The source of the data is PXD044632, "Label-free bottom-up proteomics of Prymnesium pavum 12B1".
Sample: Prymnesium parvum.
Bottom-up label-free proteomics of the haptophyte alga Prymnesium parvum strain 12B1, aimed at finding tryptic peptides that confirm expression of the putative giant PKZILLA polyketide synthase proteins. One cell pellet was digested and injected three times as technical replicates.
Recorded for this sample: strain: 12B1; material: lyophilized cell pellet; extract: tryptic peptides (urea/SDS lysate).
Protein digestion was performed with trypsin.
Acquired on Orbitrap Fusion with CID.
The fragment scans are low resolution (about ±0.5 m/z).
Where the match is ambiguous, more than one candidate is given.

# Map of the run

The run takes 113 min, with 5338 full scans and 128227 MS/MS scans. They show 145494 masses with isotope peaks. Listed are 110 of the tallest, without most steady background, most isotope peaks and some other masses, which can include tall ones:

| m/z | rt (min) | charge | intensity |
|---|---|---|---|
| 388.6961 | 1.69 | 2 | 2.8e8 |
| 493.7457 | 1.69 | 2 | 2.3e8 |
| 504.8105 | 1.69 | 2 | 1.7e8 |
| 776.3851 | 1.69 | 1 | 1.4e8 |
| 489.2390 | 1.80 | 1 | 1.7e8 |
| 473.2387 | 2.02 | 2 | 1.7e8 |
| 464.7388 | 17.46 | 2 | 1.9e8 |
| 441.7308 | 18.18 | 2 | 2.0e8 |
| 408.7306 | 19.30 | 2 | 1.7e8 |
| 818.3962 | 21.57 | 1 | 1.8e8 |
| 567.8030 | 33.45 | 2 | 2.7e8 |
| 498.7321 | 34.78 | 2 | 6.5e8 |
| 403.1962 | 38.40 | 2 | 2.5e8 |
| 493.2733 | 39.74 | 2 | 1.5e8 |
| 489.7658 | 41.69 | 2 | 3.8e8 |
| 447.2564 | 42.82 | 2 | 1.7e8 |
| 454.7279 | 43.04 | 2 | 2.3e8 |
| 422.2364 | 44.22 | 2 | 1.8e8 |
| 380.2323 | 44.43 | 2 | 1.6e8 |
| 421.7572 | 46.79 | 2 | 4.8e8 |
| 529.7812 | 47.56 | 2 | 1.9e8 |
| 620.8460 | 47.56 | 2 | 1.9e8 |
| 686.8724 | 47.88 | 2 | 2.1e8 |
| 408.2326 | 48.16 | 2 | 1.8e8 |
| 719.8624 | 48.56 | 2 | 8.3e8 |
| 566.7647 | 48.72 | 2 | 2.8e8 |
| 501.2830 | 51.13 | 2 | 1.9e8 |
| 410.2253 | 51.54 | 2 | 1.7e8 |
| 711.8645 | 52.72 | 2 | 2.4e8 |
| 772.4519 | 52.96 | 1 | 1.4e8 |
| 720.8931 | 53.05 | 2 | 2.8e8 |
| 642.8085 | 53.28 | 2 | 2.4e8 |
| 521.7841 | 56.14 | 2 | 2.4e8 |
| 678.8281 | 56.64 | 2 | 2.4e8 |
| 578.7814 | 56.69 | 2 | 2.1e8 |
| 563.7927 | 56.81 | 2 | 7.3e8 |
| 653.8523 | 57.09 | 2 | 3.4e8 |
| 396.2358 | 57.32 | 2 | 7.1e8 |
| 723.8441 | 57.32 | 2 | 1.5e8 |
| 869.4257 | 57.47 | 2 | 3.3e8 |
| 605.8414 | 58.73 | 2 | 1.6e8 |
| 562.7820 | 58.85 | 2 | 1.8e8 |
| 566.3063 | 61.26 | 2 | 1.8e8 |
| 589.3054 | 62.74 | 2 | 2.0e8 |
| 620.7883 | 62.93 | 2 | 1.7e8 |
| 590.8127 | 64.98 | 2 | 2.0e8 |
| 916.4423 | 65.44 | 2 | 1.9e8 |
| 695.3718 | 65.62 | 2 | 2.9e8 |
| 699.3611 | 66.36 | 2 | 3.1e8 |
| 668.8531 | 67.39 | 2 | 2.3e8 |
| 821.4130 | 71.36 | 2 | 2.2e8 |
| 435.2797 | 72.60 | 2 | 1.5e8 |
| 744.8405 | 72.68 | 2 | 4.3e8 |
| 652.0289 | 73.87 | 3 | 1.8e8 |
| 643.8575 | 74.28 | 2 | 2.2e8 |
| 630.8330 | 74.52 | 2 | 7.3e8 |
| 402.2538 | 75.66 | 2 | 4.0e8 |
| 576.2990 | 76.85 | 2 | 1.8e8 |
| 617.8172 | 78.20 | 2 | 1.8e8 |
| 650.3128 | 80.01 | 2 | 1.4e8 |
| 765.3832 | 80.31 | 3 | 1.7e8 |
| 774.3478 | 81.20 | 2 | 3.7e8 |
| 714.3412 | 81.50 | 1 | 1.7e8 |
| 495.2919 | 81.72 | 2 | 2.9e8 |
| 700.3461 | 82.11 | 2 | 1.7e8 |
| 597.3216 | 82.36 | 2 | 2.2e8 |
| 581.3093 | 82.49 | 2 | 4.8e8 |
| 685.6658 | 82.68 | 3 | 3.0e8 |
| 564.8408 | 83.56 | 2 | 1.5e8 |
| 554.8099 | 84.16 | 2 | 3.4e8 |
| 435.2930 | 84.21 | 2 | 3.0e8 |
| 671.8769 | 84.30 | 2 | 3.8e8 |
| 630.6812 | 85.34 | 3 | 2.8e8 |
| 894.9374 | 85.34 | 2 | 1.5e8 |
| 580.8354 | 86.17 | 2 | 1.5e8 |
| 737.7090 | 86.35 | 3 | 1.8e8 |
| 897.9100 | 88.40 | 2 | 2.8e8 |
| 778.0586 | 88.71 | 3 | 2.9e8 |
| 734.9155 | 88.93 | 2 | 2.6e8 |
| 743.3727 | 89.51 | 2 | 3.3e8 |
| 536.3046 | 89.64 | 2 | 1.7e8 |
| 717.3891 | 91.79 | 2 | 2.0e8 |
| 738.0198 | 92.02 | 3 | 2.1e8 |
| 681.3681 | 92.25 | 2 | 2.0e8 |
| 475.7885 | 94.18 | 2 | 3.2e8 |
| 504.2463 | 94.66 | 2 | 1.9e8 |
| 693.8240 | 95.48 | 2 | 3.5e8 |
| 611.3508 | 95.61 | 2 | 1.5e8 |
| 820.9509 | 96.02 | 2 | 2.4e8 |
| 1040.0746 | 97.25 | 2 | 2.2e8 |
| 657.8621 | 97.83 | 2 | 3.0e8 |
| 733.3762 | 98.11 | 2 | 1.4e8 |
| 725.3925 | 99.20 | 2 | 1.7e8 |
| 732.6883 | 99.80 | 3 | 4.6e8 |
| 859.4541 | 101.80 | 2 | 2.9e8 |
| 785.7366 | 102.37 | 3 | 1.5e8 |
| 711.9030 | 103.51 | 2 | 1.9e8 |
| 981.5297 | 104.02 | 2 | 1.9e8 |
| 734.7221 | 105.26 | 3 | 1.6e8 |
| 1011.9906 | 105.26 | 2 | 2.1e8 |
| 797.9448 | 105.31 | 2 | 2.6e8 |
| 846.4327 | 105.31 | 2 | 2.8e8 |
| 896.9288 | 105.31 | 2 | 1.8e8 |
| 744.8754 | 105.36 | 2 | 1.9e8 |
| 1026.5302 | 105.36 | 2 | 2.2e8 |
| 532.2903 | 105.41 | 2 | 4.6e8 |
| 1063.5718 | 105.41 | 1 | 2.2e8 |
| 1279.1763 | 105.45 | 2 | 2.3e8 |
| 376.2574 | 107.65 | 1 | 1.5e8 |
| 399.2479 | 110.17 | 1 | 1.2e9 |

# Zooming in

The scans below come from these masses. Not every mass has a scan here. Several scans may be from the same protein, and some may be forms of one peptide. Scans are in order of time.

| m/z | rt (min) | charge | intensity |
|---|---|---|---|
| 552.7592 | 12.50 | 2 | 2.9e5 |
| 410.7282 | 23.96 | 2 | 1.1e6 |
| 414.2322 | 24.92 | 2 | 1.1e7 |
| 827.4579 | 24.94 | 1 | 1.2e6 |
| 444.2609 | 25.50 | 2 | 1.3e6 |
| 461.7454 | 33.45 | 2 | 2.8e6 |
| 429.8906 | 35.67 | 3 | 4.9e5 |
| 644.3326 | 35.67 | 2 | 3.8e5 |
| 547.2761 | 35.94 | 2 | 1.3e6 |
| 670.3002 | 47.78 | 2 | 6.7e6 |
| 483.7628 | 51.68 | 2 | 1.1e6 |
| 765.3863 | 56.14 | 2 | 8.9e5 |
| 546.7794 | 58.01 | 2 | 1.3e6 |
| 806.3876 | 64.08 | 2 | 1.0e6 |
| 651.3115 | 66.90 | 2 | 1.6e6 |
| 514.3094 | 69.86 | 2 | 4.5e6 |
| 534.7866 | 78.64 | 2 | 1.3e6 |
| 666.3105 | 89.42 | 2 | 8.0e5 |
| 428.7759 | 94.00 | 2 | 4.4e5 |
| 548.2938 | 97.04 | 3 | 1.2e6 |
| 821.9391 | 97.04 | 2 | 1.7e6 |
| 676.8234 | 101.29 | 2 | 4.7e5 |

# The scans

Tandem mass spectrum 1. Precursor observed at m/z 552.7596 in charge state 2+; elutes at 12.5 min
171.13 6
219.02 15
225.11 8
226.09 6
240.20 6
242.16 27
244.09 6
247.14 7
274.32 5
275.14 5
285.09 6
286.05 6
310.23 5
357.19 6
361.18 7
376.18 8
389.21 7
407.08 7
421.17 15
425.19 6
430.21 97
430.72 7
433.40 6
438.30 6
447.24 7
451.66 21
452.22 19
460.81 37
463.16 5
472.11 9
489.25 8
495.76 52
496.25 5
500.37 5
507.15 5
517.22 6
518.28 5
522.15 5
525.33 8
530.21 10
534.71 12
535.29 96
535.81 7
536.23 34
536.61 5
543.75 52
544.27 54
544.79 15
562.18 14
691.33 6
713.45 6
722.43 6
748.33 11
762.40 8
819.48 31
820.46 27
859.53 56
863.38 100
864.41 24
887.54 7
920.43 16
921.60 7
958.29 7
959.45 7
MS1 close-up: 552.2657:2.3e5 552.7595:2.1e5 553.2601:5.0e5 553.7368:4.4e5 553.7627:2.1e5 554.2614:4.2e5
Peaks accounted for: 225.11 -> b2-NH3; 242.16 -> b2; 275.14 -> y2; 357.19 -> b3; 376.18 -> y3; 430.21 -> y4-NH3; 447.24 -> y4; 472.11 -> b4; 496.25 -> y9²⁺; 543.75 -> p-H2O²⁺; 562.18 -> y5; 748.33 -> y7; 863.38 -> y8; 864.41 -> y8+i; 958.29 -> b9
Best match: LQDDADATQK
Probability: 99%
Source protein: AAA+ ATPase domain-containing protein (AB1Y20_001654, A0AB34KE80)

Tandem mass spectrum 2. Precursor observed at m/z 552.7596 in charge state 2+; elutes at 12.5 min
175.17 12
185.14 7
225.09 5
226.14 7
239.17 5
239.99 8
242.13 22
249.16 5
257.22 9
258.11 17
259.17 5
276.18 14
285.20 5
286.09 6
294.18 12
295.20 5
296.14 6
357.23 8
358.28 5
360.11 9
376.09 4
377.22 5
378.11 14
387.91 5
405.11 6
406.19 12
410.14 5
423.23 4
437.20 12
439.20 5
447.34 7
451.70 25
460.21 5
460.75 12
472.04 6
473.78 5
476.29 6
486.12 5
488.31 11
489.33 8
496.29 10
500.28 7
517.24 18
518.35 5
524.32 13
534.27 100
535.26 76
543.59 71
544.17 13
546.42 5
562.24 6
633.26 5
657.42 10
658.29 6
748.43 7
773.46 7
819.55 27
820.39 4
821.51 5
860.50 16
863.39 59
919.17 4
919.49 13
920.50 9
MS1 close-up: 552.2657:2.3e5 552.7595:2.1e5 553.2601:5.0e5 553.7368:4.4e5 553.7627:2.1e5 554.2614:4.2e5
Same precursor as scan 1 and at about the same time. Recurring here: that scan's b2, b3, y3, y4, y5, y7, y8 and y9²⁺.
Peaks accounted for: 225.09 -> b2-NH3; 242.13 -> b2; 257.22 -> y2-H2O; 258.11 -> y2-NH3; 357.23 -> b3; 376.09 -> y3; 447.34 -> y4; 496.29 -> y9²⁺; 543.59 -> p-H2O²⁺; 562.24 -> y5; 633.26 -> y6; 748.43 -> y7; 863.39 -> y8
Best match: LQDDADATQK
Probability: 99%
Source protein: AAA+ ATPase domain-containing protein (AB1Y20_001654, A0AB34KE80)

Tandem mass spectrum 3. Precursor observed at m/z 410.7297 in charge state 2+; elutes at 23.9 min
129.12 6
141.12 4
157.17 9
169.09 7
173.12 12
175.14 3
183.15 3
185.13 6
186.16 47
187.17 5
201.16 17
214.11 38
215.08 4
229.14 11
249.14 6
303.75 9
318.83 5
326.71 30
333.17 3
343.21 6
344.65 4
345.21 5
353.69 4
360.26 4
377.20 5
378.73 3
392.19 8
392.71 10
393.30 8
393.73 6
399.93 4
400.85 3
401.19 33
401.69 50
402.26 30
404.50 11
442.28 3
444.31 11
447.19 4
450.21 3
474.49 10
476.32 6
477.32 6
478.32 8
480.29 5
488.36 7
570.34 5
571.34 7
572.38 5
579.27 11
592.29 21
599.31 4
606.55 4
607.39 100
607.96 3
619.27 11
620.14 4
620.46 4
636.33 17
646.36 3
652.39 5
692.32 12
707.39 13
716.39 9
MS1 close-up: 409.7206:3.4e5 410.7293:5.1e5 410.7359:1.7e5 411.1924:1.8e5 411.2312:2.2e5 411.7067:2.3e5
Peaks accounted for: 129.12 -> y1-H2O; 186.16 -> a2; 214.11 -> b2; 345.21 -> y3; 360.26 -> b3-NH3; 377.20 -> b3; 401.69 -> p-H2O²⁺; 444.31 -> y4; 476.32 -> b4; 607.39 -> y5
Best match: NVYVTPK
Probability: 85%
Source protein: AAA+ ATPase domain-containing protein (AB1Y20_001654, A0AB34KE80)

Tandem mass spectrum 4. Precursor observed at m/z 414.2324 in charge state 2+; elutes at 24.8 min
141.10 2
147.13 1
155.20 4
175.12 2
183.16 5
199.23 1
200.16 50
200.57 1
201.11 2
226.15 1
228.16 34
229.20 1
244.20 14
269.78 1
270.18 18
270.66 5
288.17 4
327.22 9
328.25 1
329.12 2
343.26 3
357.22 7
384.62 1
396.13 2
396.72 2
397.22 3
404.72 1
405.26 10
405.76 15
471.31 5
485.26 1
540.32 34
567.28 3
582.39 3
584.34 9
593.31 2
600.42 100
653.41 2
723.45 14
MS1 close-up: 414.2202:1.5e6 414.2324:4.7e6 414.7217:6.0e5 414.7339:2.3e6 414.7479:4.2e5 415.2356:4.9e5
Peaks accounted for: 244.20 -> y2; 329.12 -> a3; 357.22 -> b3; 405.26 -> p-H2O²⁺; 471.31 -> y4; 567.28 -> b5-NH3; 582.39 -> y5-NH3; 584.34 -> b5; 653.41 -> a6
Best match: EVQLNPK
Probability: 85%
Source protein: AAA+ ATPase domain-containing protein (AB1Y20_001654, A0AB34KE80)

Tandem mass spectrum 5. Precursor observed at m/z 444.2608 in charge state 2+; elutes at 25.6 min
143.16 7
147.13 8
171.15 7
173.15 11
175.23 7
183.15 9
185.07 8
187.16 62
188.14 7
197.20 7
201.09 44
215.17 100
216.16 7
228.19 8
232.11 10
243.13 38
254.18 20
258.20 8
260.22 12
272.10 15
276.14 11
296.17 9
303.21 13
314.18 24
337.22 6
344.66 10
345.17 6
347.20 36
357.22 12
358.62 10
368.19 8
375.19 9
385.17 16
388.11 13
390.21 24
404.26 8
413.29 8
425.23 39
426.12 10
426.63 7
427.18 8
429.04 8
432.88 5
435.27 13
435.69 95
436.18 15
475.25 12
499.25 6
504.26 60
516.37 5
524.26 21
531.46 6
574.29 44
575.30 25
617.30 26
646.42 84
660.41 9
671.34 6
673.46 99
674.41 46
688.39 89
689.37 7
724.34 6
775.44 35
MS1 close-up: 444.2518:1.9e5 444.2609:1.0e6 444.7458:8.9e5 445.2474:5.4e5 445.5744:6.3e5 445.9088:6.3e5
Peaks accounted for: 147.13 -> y1; 187.16 -> a2; 197.20 -> b2-H2O; 215.17 -> b2; 258.20 -> y2-H2O; 276.14 -> y2; 296.17 -> b3-H2O; 314.18 -> b3; 337.22 -> y6²⁺; 404.26 -> y3; 413.29 -> b4; 435.69 -> p-H2O²⁺; 475.25 -> y4; 574.29 -> y5; 673.46 -> y6; 674.41 -> y6+i; 724.34 -> b7-NH3
Best match: TLVVAQEK
Probability: 98%
Source protein: AAA+ ATPase domain-containing protein (AB1Y20_001654, A0AB34KE80)

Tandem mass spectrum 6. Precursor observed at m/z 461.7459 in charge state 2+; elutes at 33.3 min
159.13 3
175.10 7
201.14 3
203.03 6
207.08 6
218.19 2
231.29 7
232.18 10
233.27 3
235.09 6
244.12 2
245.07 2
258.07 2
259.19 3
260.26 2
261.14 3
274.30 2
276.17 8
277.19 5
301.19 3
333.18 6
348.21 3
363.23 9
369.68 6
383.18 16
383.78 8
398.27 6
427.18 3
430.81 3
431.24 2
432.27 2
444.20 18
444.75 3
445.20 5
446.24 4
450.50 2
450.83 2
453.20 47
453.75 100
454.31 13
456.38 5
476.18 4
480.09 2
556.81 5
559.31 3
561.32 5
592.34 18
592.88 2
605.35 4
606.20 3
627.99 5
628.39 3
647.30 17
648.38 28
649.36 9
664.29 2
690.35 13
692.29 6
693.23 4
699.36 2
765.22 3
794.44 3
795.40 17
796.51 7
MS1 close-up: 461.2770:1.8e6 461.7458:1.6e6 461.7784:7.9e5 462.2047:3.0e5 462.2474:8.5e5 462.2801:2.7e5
Peaks accounted for: 159.13 -> W immonium; 175.10 -> y1; 276.17 -> y2 or b2; 333.18 -> b3; 444.20 -> b4-NH3 or y3-H2O; 453.20 -> p-H2O²⁺; 647.30 -> b5 or y5; 794.44 -> y6
Best match: QFGKWTR
Probability: 75%
Source protein: AAA+ ATPase domain-containing protein (AB1Y20_001654, A0AB34KE80), if the peptide is right

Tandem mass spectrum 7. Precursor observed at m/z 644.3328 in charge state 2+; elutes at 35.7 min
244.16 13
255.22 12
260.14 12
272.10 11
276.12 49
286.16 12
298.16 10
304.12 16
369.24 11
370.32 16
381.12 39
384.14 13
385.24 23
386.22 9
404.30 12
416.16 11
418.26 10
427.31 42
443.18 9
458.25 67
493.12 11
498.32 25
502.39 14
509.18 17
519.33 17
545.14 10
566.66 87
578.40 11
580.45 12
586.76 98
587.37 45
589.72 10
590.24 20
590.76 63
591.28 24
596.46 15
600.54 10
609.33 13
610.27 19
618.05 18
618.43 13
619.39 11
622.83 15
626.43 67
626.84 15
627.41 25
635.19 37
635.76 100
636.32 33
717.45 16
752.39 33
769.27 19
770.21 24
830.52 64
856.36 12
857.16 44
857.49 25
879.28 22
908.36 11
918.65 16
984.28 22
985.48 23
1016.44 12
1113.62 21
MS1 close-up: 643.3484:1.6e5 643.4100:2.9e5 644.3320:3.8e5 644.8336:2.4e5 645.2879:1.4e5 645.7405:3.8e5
Peaks accounted for: 244.16 -> a2; 255.22 -> b2-NH3; 272.10 -> b2; 286.16 -> y2-H2O or b5²⁺; 304.12 -> y2; 418.26 -> y3; 458.25 -> b4; 519.33 -> y4; 586.76 -> y10²⁺; 618.43 -> y5; 635.76 -> p-H2O²⁺; 717.45 -> y6; 769.27 -> b7; 830.52 -> y7; 1016.44 -> y9; 1113.62 -> b10
Best match: DRADLVVTNER
Probability: 99%
Source protein: AAA+ ATPase domain-containing protein (AB1Y20_001654, A0AB34KE80)

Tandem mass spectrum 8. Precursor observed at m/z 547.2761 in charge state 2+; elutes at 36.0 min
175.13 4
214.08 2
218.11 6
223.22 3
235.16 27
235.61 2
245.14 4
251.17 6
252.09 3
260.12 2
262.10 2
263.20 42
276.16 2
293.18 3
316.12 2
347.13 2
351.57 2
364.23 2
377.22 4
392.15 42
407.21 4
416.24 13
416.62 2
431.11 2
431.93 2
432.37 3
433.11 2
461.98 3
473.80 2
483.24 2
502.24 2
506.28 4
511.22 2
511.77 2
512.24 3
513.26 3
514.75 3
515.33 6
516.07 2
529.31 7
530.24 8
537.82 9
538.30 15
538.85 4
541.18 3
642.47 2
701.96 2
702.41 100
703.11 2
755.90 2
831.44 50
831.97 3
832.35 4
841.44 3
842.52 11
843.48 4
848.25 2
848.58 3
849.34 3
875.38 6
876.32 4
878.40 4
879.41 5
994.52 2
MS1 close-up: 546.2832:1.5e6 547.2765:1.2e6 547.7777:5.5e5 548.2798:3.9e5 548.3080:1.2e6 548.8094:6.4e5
Peaks accounted for: 175.13 -> y1; 235.16 -> a2; 245.14 -> b2-H2O; 263.20 -> b2; 276.16 -> y2; 364.23 -> a3; 377.22 -> y3; 392.15 -> b3; 416.24 -> y7²⁺; 506.28 -> y4; 538.30 -> p-H2O²⁺; 702.41 -> y6; 831.44 -> y7; 994.52 -> y8
Best match: VYEPVETTR
Probability: 99%
Source protein: AAA+ ATPase domain-containing protein (AB1Y20_001654, A0AB34KE80)

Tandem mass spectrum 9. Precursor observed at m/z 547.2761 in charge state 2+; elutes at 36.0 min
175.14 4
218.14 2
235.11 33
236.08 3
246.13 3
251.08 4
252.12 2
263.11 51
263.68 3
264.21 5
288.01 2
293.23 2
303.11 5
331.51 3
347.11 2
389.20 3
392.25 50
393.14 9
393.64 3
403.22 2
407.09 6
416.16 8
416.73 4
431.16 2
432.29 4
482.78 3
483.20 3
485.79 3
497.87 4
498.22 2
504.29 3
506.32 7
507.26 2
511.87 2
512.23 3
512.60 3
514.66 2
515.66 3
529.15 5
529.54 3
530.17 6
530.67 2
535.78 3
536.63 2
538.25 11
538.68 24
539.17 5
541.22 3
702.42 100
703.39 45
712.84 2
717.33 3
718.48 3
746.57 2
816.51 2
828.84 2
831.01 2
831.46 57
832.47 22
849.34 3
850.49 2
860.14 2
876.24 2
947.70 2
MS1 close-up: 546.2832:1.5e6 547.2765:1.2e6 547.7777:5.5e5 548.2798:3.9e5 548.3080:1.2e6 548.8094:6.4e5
Same precursor as scan 8 and at about the same time. The peaks in common include that scan's b2, b3, y1, y4, y6, y7 and y7²⁺.
Peaks accounted for: 175.14 -> y1; 235.11 -> a2; 263.11 -> b2; 392.25 -> b3; 393.14 -> b3+i; 416.16 -> y7²⁺; 506.32 -> y4; 507.26 -> y4+i; 538.25 -> p-H2O²⁺; 702.42 -> y6; 703.39 -> y6+i; 717.33 -> b6; 831.46 -> y7; 832.47 -> y7+i
Best match: VYEPVETTR
Probability: 99%
Source protein: AAA+ ATPase domain-containing protein (AB1Y20_001654, A0AB34KE80)

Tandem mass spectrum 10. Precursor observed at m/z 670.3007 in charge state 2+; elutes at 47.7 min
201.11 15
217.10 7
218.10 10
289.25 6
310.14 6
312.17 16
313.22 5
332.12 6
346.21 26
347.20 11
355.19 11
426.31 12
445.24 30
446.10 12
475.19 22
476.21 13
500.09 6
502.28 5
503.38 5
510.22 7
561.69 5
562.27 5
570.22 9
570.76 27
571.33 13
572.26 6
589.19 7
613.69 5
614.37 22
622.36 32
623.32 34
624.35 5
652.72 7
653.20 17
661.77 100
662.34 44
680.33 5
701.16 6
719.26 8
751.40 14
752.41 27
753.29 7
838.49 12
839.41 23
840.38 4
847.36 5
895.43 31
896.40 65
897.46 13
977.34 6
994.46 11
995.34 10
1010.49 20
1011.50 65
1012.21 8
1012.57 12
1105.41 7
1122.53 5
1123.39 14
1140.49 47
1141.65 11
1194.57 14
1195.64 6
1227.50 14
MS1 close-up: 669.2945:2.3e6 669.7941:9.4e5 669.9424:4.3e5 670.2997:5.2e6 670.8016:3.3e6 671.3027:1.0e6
Peaks accounted for: 201.11 -> b2; 218.10 -> y2; 289.25 -> y3; 312.17 -> b3-H2O; 346.21 -> y4; 445.24 -> b4; 446.10 -> b4+i; 475.19 -> y5; 502.28 -> b5; 570.22 -> y11²⁺; 571.33 -> b6-H2O; 589.19 -> b6; 613.69 -> y12²⁺; 622.36 -> y6; 751.40 -> y7; 838.49 -> y8; 847.36 -> b8-H2O; 895.43 -> y9; 994.46 -> b9; 1010.49 -> y10; 1105.41 -> b11-NH3
Best match: LSEDGSEFEGAAK
Probability: 99%
Source protein: Galectin (AB1Y20_009356, A0AB34K1D5)

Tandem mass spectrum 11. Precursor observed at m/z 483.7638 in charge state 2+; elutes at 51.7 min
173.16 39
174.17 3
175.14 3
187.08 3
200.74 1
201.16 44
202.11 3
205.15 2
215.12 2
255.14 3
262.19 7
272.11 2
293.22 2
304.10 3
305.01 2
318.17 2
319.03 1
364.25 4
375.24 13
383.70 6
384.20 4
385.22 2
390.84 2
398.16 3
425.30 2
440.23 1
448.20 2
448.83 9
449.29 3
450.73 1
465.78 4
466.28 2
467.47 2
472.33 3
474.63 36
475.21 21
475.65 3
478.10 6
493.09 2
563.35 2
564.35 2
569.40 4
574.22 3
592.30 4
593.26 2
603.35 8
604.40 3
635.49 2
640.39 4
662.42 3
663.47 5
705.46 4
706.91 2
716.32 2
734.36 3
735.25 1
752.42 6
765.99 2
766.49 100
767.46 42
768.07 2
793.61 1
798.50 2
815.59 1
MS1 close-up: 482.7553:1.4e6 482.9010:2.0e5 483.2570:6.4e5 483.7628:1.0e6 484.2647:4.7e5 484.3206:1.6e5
Peaks accounted for: 173.16 -> a2; 175.14 -> y1; 201.16 -> b2; 262.19 -> y2; 364.25 -> b3; 375.24 -> y3; 383.70 -> y6²⁺; 474.63 -> p-H2O²⁺; 574.22 -> b5-H2O; 592.30 -> b5; 593.26 -> b5+i; 603.35 -> y5; 604.40 -> y5+i; 705.46 -> b6; 766.49 -> y6; 767.46 -> y6+i
Best match: TVYEVISR
Probability: 99%
Source protein: AAA+ ATPase domain-containing protein (AB1Y20_001654, A0AB34KE80)

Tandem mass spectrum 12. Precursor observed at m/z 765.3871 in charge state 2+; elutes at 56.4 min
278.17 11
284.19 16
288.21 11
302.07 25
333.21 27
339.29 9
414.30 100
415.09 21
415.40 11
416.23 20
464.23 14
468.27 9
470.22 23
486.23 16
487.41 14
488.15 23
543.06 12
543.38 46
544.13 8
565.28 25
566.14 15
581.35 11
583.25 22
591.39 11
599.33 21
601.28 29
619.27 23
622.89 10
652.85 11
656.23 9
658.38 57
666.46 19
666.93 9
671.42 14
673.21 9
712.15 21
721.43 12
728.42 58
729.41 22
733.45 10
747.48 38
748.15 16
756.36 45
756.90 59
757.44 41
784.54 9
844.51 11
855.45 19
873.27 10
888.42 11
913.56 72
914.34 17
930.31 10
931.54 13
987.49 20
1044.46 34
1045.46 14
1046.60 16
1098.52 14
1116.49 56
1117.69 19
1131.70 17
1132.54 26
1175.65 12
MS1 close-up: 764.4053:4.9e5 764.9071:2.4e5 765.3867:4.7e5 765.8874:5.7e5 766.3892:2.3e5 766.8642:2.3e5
Peaks accounted for: 414.30 -> y4; 468.27 -> b5-H2O; 486.23 -> b5; 543.38 -> y5; 599.33 -> b6-H2O; 622.89 -> y12²⁺; 666.46 -> y13²⁺; 671.42 -> y6; 728.42 -> y7; 729.41 -> y7+i; 756.36 -> p-H2O²⁺; 784.54 -> b8-H2O; 913.56 -> y9; 987.49 -> b10; 1044.46 -> y10; 1045.46 -> y10+i; 1098.52 -> b11-H2O; 1116.49 -> b11; 1117.69 -> b11+i; 1131.70 -> y11
Best match: VVSISMGQGQEPAAR
Probability: 99%
Source protein: AAA+ ATPase domain-containing protein (AB1Y20_001654, A0AB34KE80)

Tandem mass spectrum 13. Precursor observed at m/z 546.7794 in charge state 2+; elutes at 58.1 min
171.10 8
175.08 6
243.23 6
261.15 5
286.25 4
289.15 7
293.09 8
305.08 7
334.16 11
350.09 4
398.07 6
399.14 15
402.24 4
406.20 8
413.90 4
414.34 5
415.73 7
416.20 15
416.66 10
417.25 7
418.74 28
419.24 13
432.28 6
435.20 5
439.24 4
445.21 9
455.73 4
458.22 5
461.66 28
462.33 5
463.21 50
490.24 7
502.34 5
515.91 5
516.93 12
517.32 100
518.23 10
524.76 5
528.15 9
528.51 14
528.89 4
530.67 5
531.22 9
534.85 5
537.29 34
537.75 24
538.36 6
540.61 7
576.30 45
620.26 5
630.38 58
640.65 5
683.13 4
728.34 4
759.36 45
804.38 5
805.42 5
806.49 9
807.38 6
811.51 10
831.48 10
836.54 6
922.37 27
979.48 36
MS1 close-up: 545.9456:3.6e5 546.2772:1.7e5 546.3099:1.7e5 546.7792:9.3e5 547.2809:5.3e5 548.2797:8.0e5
Peaks accounted for: 171.10 -> b2; 305.08 -> y3; 334.16 -> b3; 402.24 -> y4-H2O; 435.20 -> a4; 445.21 -> b4-H2O; 461.66 -> y8²⁺; 463.21 -> b4; 490.24 -> y9²⁺; 517.32 -> y5; 518.23 -> y5+i; 537.29 -> p-H2O²⁺; 576.30 -> b5; 630.38 -> y6; 759.36 -> y7; 922.37 -> y8; 979.48 -> y9
Best match: IGYEIPDSAK
Probability: 99%
Source protein: AAA+ ATPase domain-containing protein (AB1Y20_001654, A0AB34KE80)

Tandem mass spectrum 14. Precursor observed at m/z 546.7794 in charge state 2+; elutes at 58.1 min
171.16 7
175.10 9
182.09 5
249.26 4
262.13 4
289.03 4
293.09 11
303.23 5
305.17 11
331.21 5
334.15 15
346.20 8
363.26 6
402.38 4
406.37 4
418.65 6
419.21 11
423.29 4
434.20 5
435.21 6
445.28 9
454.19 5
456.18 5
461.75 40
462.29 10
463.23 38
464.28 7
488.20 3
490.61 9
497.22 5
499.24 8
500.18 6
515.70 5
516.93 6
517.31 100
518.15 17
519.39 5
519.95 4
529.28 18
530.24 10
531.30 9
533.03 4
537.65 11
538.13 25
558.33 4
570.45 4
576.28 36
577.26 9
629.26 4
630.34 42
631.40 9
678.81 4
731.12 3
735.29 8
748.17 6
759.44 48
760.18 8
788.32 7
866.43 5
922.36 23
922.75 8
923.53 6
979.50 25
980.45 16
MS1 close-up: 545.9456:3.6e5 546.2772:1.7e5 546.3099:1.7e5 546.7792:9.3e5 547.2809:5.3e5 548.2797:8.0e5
The same precursor as scan 13 and at about the same time. The peaks in common include that scan's b5, y3, y5, y6, y7, y8, y8²⁺ and y9.
Peaks accounted for: 171.16 -> b2; 305.17 -> y3; 334.15 -> b3; 435.21 -> a4; 445.28 -> b4-H2O; 461.75 -> y8²⁺; 463.23 -> b4; 464.28 -> b4+i; 499.24 -> y5-H2O; 517.31 -> y5; 518.15 -> y5+i; 537.65 -> p-H2O²⁺; 558.33 -> b5-H2O; 576.28 -> b5; 577.26 -> b5+i; 630.34 -> y6; 631.40 -> y6+i; 759.44 -> y7; 788.32 -> b7; 922.36 -> y8; 979.50 -> y9; 980.45 -> y9+i
Best match: IGYEIPDSAK
Probability: 99%
Source protein: AAA+ ATPase domain-containing protein (AB1Y20_001654, A0AB34KE80)

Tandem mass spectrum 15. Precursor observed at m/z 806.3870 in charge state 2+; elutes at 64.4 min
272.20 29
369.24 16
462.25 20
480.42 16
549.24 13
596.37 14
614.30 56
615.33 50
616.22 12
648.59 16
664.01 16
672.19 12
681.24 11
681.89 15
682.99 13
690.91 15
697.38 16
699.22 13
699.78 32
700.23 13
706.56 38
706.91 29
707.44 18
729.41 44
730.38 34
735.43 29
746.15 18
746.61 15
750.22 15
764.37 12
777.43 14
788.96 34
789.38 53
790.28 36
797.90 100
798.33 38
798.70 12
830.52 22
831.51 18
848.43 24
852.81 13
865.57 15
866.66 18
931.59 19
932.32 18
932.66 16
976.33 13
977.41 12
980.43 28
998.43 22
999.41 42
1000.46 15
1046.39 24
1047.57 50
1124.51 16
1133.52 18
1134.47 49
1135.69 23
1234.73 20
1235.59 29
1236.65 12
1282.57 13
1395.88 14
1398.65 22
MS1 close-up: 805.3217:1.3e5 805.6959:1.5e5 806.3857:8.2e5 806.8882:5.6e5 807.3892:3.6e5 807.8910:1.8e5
Peaks accounted for: 596.37 -> y6-H2O; 614.30 -> y6; 681.24 -> b6; 699.78 -> y13²⁺; 729.41 -> y7; 764.37 -> b7-H2O; 798.33 -> p-NH3²⁺; 830.52 -> y8; 931.59 -> y9; 980.43 -> b9-H2O; 998.43 -> b9; 1046.39 -> y10; 1133.52 -> y11; 1234.73 -> y12
Best match: LTYTSDTTDPADIAK
Probability: 99%
Source protein: AAA+ ATPase domain-containing protein (AB1Y20_001654, A0AB34KE80)

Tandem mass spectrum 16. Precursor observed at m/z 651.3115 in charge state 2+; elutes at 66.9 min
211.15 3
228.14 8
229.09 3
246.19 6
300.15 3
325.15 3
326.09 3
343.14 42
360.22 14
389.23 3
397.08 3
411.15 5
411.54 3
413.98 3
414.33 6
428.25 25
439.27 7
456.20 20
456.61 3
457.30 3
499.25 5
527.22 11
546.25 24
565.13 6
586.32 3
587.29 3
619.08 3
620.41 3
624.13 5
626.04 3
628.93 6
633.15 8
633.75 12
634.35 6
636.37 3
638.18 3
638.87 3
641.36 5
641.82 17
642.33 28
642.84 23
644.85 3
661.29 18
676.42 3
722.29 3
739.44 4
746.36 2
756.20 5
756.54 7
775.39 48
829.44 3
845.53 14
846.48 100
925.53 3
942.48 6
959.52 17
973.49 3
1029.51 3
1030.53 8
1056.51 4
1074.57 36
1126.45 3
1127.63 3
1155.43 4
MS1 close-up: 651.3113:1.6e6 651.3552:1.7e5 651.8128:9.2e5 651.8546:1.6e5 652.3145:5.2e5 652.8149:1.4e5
Peaks accounted for: 211.15 -> b2-NH3; 228.14 -> b2; 246.19 -> y2; 325.15 -> b3-H2O; 326.09 -> b3-NH3; 343.14 -> b3; 360.22 -> y3; 428.25 -> a4; 439.27 -> b4-NH3; 456.20 -> b4; 527.22 -> b5; 546.25 -> y4; 641.36 -> b6; 642.33 -> p-H2O²⁺; 661.29 -> y5; 739.44 -> b7-NH3; 756.54 -> b7; 775.39 -> y6; 829.44 -> y7-NH3; 846.48 -> y7; 925.53 -> b8-NH3; 959.52 -> y8; 1074.57 -> y9; 1127.63 -> b10
Best match: LNDIANDWNAR
Probability: 99%
Source protein: AAA+ ATPase domain-containing protein (AB1Y20_001654, A0AB34KE80)

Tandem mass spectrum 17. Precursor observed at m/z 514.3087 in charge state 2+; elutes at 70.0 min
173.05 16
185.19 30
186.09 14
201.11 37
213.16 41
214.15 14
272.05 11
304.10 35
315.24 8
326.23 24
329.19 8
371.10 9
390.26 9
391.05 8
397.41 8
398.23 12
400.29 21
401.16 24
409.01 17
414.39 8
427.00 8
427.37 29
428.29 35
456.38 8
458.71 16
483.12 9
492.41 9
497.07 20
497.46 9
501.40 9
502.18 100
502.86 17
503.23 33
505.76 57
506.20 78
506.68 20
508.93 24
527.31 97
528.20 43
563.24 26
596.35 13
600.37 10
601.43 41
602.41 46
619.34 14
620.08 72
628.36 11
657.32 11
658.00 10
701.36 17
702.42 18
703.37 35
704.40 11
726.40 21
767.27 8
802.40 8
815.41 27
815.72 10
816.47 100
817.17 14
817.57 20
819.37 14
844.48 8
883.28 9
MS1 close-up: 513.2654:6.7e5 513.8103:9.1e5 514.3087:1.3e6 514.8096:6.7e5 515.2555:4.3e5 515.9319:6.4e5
Peaks accounted for: 185.19 -> a2; 213.16 -> b2; 326.23 -> b3; 427.37 -> b4; 601.43 -> y5; 619.34 -> b6-H2O; 702.42 -> y6; 815.41 -> y7
Best match: LVITPLTDR
Probability: 50%
Source protein: AAA+ ATPase domain-containing protein (AB1Y20_001654, A0AB34KE80), if the peptide is right

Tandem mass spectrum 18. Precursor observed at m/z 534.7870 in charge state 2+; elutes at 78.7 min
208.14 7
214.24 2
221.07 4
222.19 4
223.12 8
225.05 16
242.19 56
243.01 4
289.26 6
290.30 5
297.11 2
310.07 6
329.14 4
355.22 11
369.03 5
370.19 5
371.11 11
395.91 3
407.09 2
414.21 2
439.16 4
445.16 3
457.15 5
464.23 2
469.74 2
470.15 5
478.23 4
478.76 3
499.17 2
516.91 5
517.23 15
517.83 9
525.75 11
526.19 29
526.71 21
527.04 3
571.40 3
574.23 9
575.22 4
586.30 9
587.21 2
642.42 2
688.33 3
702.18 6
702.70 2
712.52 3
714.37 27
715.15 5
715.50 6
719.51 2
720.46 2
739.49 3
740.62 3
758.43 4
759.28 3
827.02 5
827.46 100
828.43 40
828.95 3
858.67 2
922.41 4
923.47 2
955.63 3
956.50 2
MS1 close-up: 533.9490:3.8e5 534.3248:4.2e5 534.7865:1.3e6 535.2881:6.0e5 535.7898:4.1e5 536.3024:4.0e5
Peaks accounted for: 214.24 -> a2; 225.05 -> b2-NH3; 242.19 -> b2; 355.22 -> b3; 457.15 -> y3; 525.75 -> p-H2O²⁺; 526.71 -> p-NH3²⁺; 586.30 -> y4; 587.21 -> y4+i; 714.37 -> y5; 827.46 -> y6; 828.43 -> y6+i; 922.41 -> b7; 923.47 -> b7+i
Best match: LQLQEFYK
Probability: 99%
Source protein: AAA+ ATPase domain-containing protein (AB1Y20_001654, A0AB34KE80)

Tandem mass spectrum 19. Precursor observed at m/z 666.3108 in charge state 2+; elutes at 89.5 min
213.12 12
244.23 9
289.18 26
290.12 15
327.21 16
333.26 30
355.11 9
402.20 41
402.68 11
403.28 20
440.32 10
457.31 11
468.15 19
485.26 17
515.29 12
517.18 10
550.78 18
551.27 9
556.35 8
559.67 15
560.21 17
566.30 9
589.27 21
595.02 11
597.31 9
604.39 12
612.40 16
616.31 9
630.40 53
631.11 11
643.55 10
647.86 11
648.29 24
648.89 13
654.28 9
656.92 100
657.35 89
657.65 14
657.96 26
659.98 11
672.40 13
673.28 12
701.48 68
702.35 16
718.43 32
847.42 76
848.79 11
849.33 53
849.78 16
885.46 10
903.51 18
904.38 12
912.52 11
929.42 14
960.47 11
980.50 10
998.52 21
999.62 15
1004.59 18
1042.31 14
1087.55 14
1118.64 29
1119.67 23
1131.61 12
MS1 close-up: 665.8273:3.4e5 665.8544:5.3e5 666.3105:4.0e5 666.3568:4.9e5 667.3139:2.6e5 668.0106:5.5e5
Peaks accounted for: 290.12 -> y2; 355.11 -> b4-NH3; 403.28 -> y3; 457.31 -> a5; 485.26 -> b5; 566.30 -> y9²⁺; 589.27 -> y4; 597.31 -> b6-NH3; 656.92 -> p-H2O²⁺; 718.43 -> y5; 847.42 -> y6; 929.42 -> b8; 960.47 -> y7; 1131.61 -> y9
Best match: AEGNIEEWLDR
Probability: 99%
Source protein: AAA+ ATPase domain-containing protein (AB1Y20_001654, A0AB34KE80)

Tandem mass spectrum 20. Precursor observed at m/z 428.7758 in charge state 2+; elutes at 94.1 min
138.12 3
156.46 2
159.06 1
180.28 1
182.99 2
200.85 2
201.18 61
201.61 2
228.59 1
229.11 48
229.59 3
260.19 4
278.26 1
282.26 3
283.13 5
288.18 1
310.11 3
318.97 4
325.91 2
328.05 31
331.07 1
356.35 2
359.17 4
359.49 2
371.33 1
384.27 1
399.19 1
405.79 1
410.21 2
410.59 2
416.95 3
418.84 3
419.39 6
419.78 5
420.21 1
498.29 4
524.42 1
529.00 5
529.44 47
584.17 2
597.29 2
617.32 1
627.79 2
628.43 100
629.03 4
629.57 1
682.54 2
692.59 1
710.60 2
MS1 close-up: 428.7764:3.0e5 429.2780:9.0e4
Peaks accounted for: 201.18 -> a2; 229.11 -> b2; 260.19 -> y2; 310.11 -> b3-H2O; 328.05 -> b3; 359.17 -> y3; 419.78 -> p-H2O²⁺; 498.29 -> b5; 529.44 -> y5; 628.43 -> y6; 710.60 -> b7
Best match: DLVGLVLK
Probability: 98%
Source protein: AAA+ ATPase domain-containing protein (AB1Y20_001654, A0AB34KE80)

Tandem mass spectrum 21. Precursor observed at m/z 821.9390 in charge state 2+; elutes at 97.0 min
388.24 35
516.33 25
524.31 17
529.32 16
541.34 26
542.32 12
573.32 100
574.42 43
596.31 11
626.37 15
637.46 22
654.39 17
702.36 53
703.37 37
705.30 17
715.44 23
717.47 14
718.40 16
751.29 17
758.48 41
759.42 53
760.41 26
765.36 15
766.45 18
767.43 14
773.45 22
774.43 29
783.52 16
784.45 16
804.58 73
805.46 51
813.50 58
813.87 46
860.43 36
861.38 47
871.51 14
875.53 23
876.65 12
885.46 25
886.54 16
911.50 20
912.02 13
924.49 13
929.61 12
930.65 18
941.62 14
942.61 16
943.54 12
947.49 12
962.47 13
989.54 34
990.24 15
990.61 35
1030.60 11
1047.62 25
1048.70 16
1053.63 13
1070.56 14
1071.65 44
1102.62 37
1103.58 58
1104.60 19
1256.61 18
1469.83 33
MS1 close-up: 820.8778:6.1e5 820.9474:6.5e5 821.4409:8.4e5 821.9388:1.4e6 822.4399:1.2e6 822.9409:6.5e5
Peaks accounted for: 388.24 -> y3; 516.33 -> y4; 524.31 -> b5-NH3; 541.34 -> b5; 542.32 -> b5+i; 573.32 -> y5; 574.42 -> y5+i; 626.37 -> a6; 637.46 -> b6-NH3; 654.39 -> b6; 702.36 -> y6; 766.45 -> b7-NH3; 773.45 -> y7; 783.52 -> b7; 860.43 -> y8; 924.49 -> b9-NH3; 941.62 -> b9; 989.54 -> y9; 1053.63 -> b10-NH3; 1070.56 -> b10; 1102.62 -> y10
Best match: TLINVLESAEGQNVR
Probability: 99%
Source protein: AAA+ ATPase domain-containing protein (AB1Y20_001654, A0AB34KE80)

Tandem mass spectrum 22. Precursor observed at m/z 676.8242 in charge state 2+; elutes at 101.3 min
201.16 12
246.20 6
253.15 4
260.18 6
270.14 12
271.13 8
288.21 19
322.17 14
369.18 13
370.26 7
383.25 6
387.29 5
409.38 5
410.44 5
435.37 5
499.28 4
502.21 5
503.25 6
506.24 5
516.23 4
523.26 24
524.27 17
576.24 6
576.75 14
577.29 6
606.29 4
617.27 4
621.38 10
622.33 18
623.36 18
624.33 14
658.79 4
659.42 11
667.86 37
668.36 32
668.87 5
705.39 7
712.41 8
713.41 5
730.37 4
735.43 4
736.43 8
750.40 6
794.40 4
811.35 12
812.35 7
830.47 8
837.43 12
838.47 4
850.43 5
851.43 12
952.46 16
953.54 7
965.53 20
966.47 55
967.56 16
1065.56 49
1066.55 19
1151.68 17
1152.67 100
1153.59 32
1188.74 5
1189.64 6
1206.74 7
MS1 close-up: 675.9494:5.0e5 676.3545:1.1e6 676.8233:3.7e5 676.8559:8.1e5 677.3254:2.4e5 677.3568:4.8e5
Peaks accounted for: 260.18 -> a2; 270.14 -> b2-H2O; 288.21 -> b2; 322.17 -> y2; 383.25 -> b3-H2O; 435.37 -> y3; 499.28 -> b4-NH3; 506.24 -> y4; 516.23 -> b4; 621.38 -> y5; 667.86 -> p-H2O²⁺; 750.40 -> y6; 837.43 -> y7; 838.47 -> y7+i; 952.46 -> y8; 953.54 -> y8+i; 1065.56 -> y9; 1066.55 -> y9+i
Best match: WTLDSEDALFR
Probability: 99%
Source protein: AAA+ ATPase domain-containing protein (AB1Y20_001654, A0AB34KE80)

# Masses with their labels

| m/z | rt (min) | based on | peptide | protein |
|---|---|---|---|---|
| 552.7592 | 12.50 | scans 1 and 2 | LQDDADATQK | AAA+ ATPase domain-containing protein (A0AB34KE80) |
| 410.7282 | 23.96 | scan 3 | NVYVTPK | AAA+ ATPase domain-containing protein (A0AB34KE80) |
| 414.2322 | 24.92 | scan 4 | EVQLNPK | AAA+ ATPase domain-containing protein (A0AB34KE80) |
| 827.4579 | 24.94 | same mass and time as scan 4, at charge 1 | EVQLNPK | AAA+ ATPase domain-containing protein (A0AB34KE80) |
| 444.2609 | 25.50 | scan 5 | TLVVAQEK | AAA+ ATPase domain-containing protein (A0AB34KE80) |
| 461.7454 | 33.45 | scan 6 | QFGKWTR (uncertain) | AAA+ ATPase domain-containing protein (A0AB34KE80), if the peptide is right |
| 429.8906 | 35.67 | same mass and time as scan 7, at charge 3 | DRADLVVTNER | AAA+ ATPase domain-containing protein (A0AB34KE80) |
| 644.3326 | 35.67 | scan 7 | DRADLVVTNER | AAA+ ATPase domain-containing protein (A0AB34KE80) |
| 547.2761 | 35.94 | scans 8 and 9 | VYEPVETTR | AAA+ ATPase domain-containing protein (A0AB34KE80) |
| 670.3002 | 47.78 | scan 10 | LSEDGSEFEGAAK | Galectin (A0AB34K1D5) |
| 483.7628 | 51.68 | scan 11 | TVYEVISR | AAA+ ATPase domain-containing protein (A0AB34KE80) |
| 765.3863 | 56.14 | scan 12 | VVSISMGQGQEPAAR | AAA+ ATPase domain-containing protein (A0AB34KE80) |
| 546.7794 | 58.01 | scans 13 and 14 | IGYEIPDSAK | AAA+ ATPase domain-containing protein (A0AB34KE80) |
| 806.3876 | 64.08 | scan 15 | LTYTSDTTDPADIAK | AAA+ ATPase domain-containing protein (A0AB34KE80) |
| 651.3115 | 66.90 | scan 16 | LNDIANDWNAR | AAA+ ATPase domain-containing protein (A0AB34KE80) |
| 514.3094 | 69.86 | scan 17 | LVITPLTDR (uncertain) | AAA+ ATPase domain-containing protein (A0AB34KE80), if the peptide is right |
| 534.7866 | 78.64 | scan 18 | LQLQEFYK | AAA+ ATPase domain-containing protein (A0AB34KE80) |
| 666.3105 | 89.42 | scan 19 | AEGNIEEWLDR | AAA+ ATPase domain-containing protein (A0AB34KE80) |
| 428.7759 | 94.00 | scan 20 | DLVGLVLK | AAA+ ATPase domain-containing protein (A0AB34KE80) |
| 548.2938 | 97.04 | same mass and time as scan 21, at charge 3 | TLINVLESAEGQNVR | AAA+ ATPase domain-containing protein (A0AB34KE80) |
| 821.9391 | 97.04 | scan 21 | TLINVLESAEGQNVR | AAA+ ATPase domain-containing protein (A0AB34KE80) |
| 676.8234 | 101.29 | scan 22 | WTLDSEDALFR | AAA+ ATPase domain-containing protein (A0AB34KE80) |

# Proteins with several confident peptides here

- Scans 1, 2, 3, 4, 5, 7, 8, 9, 11, 12, 13, 14, 15, 16, 18, 19, 20, 21 and 22: 16 peptides of AAA+ ATPase domain-containing protein (AB1Y20_001654, A0AB34KE80). These scans cover residues 133-143, 665-674, 823-830, 833-847, 944-951, 1391-1401, 1603-1617, 1624-1634, 1679-1689, 2149-2155, 2756-2764, 3033-3039, 3093-3100, 3344-3353, 3411-3418 and 3940-3954 of its 4505 residues. Scans 6 and 17 may belong here too.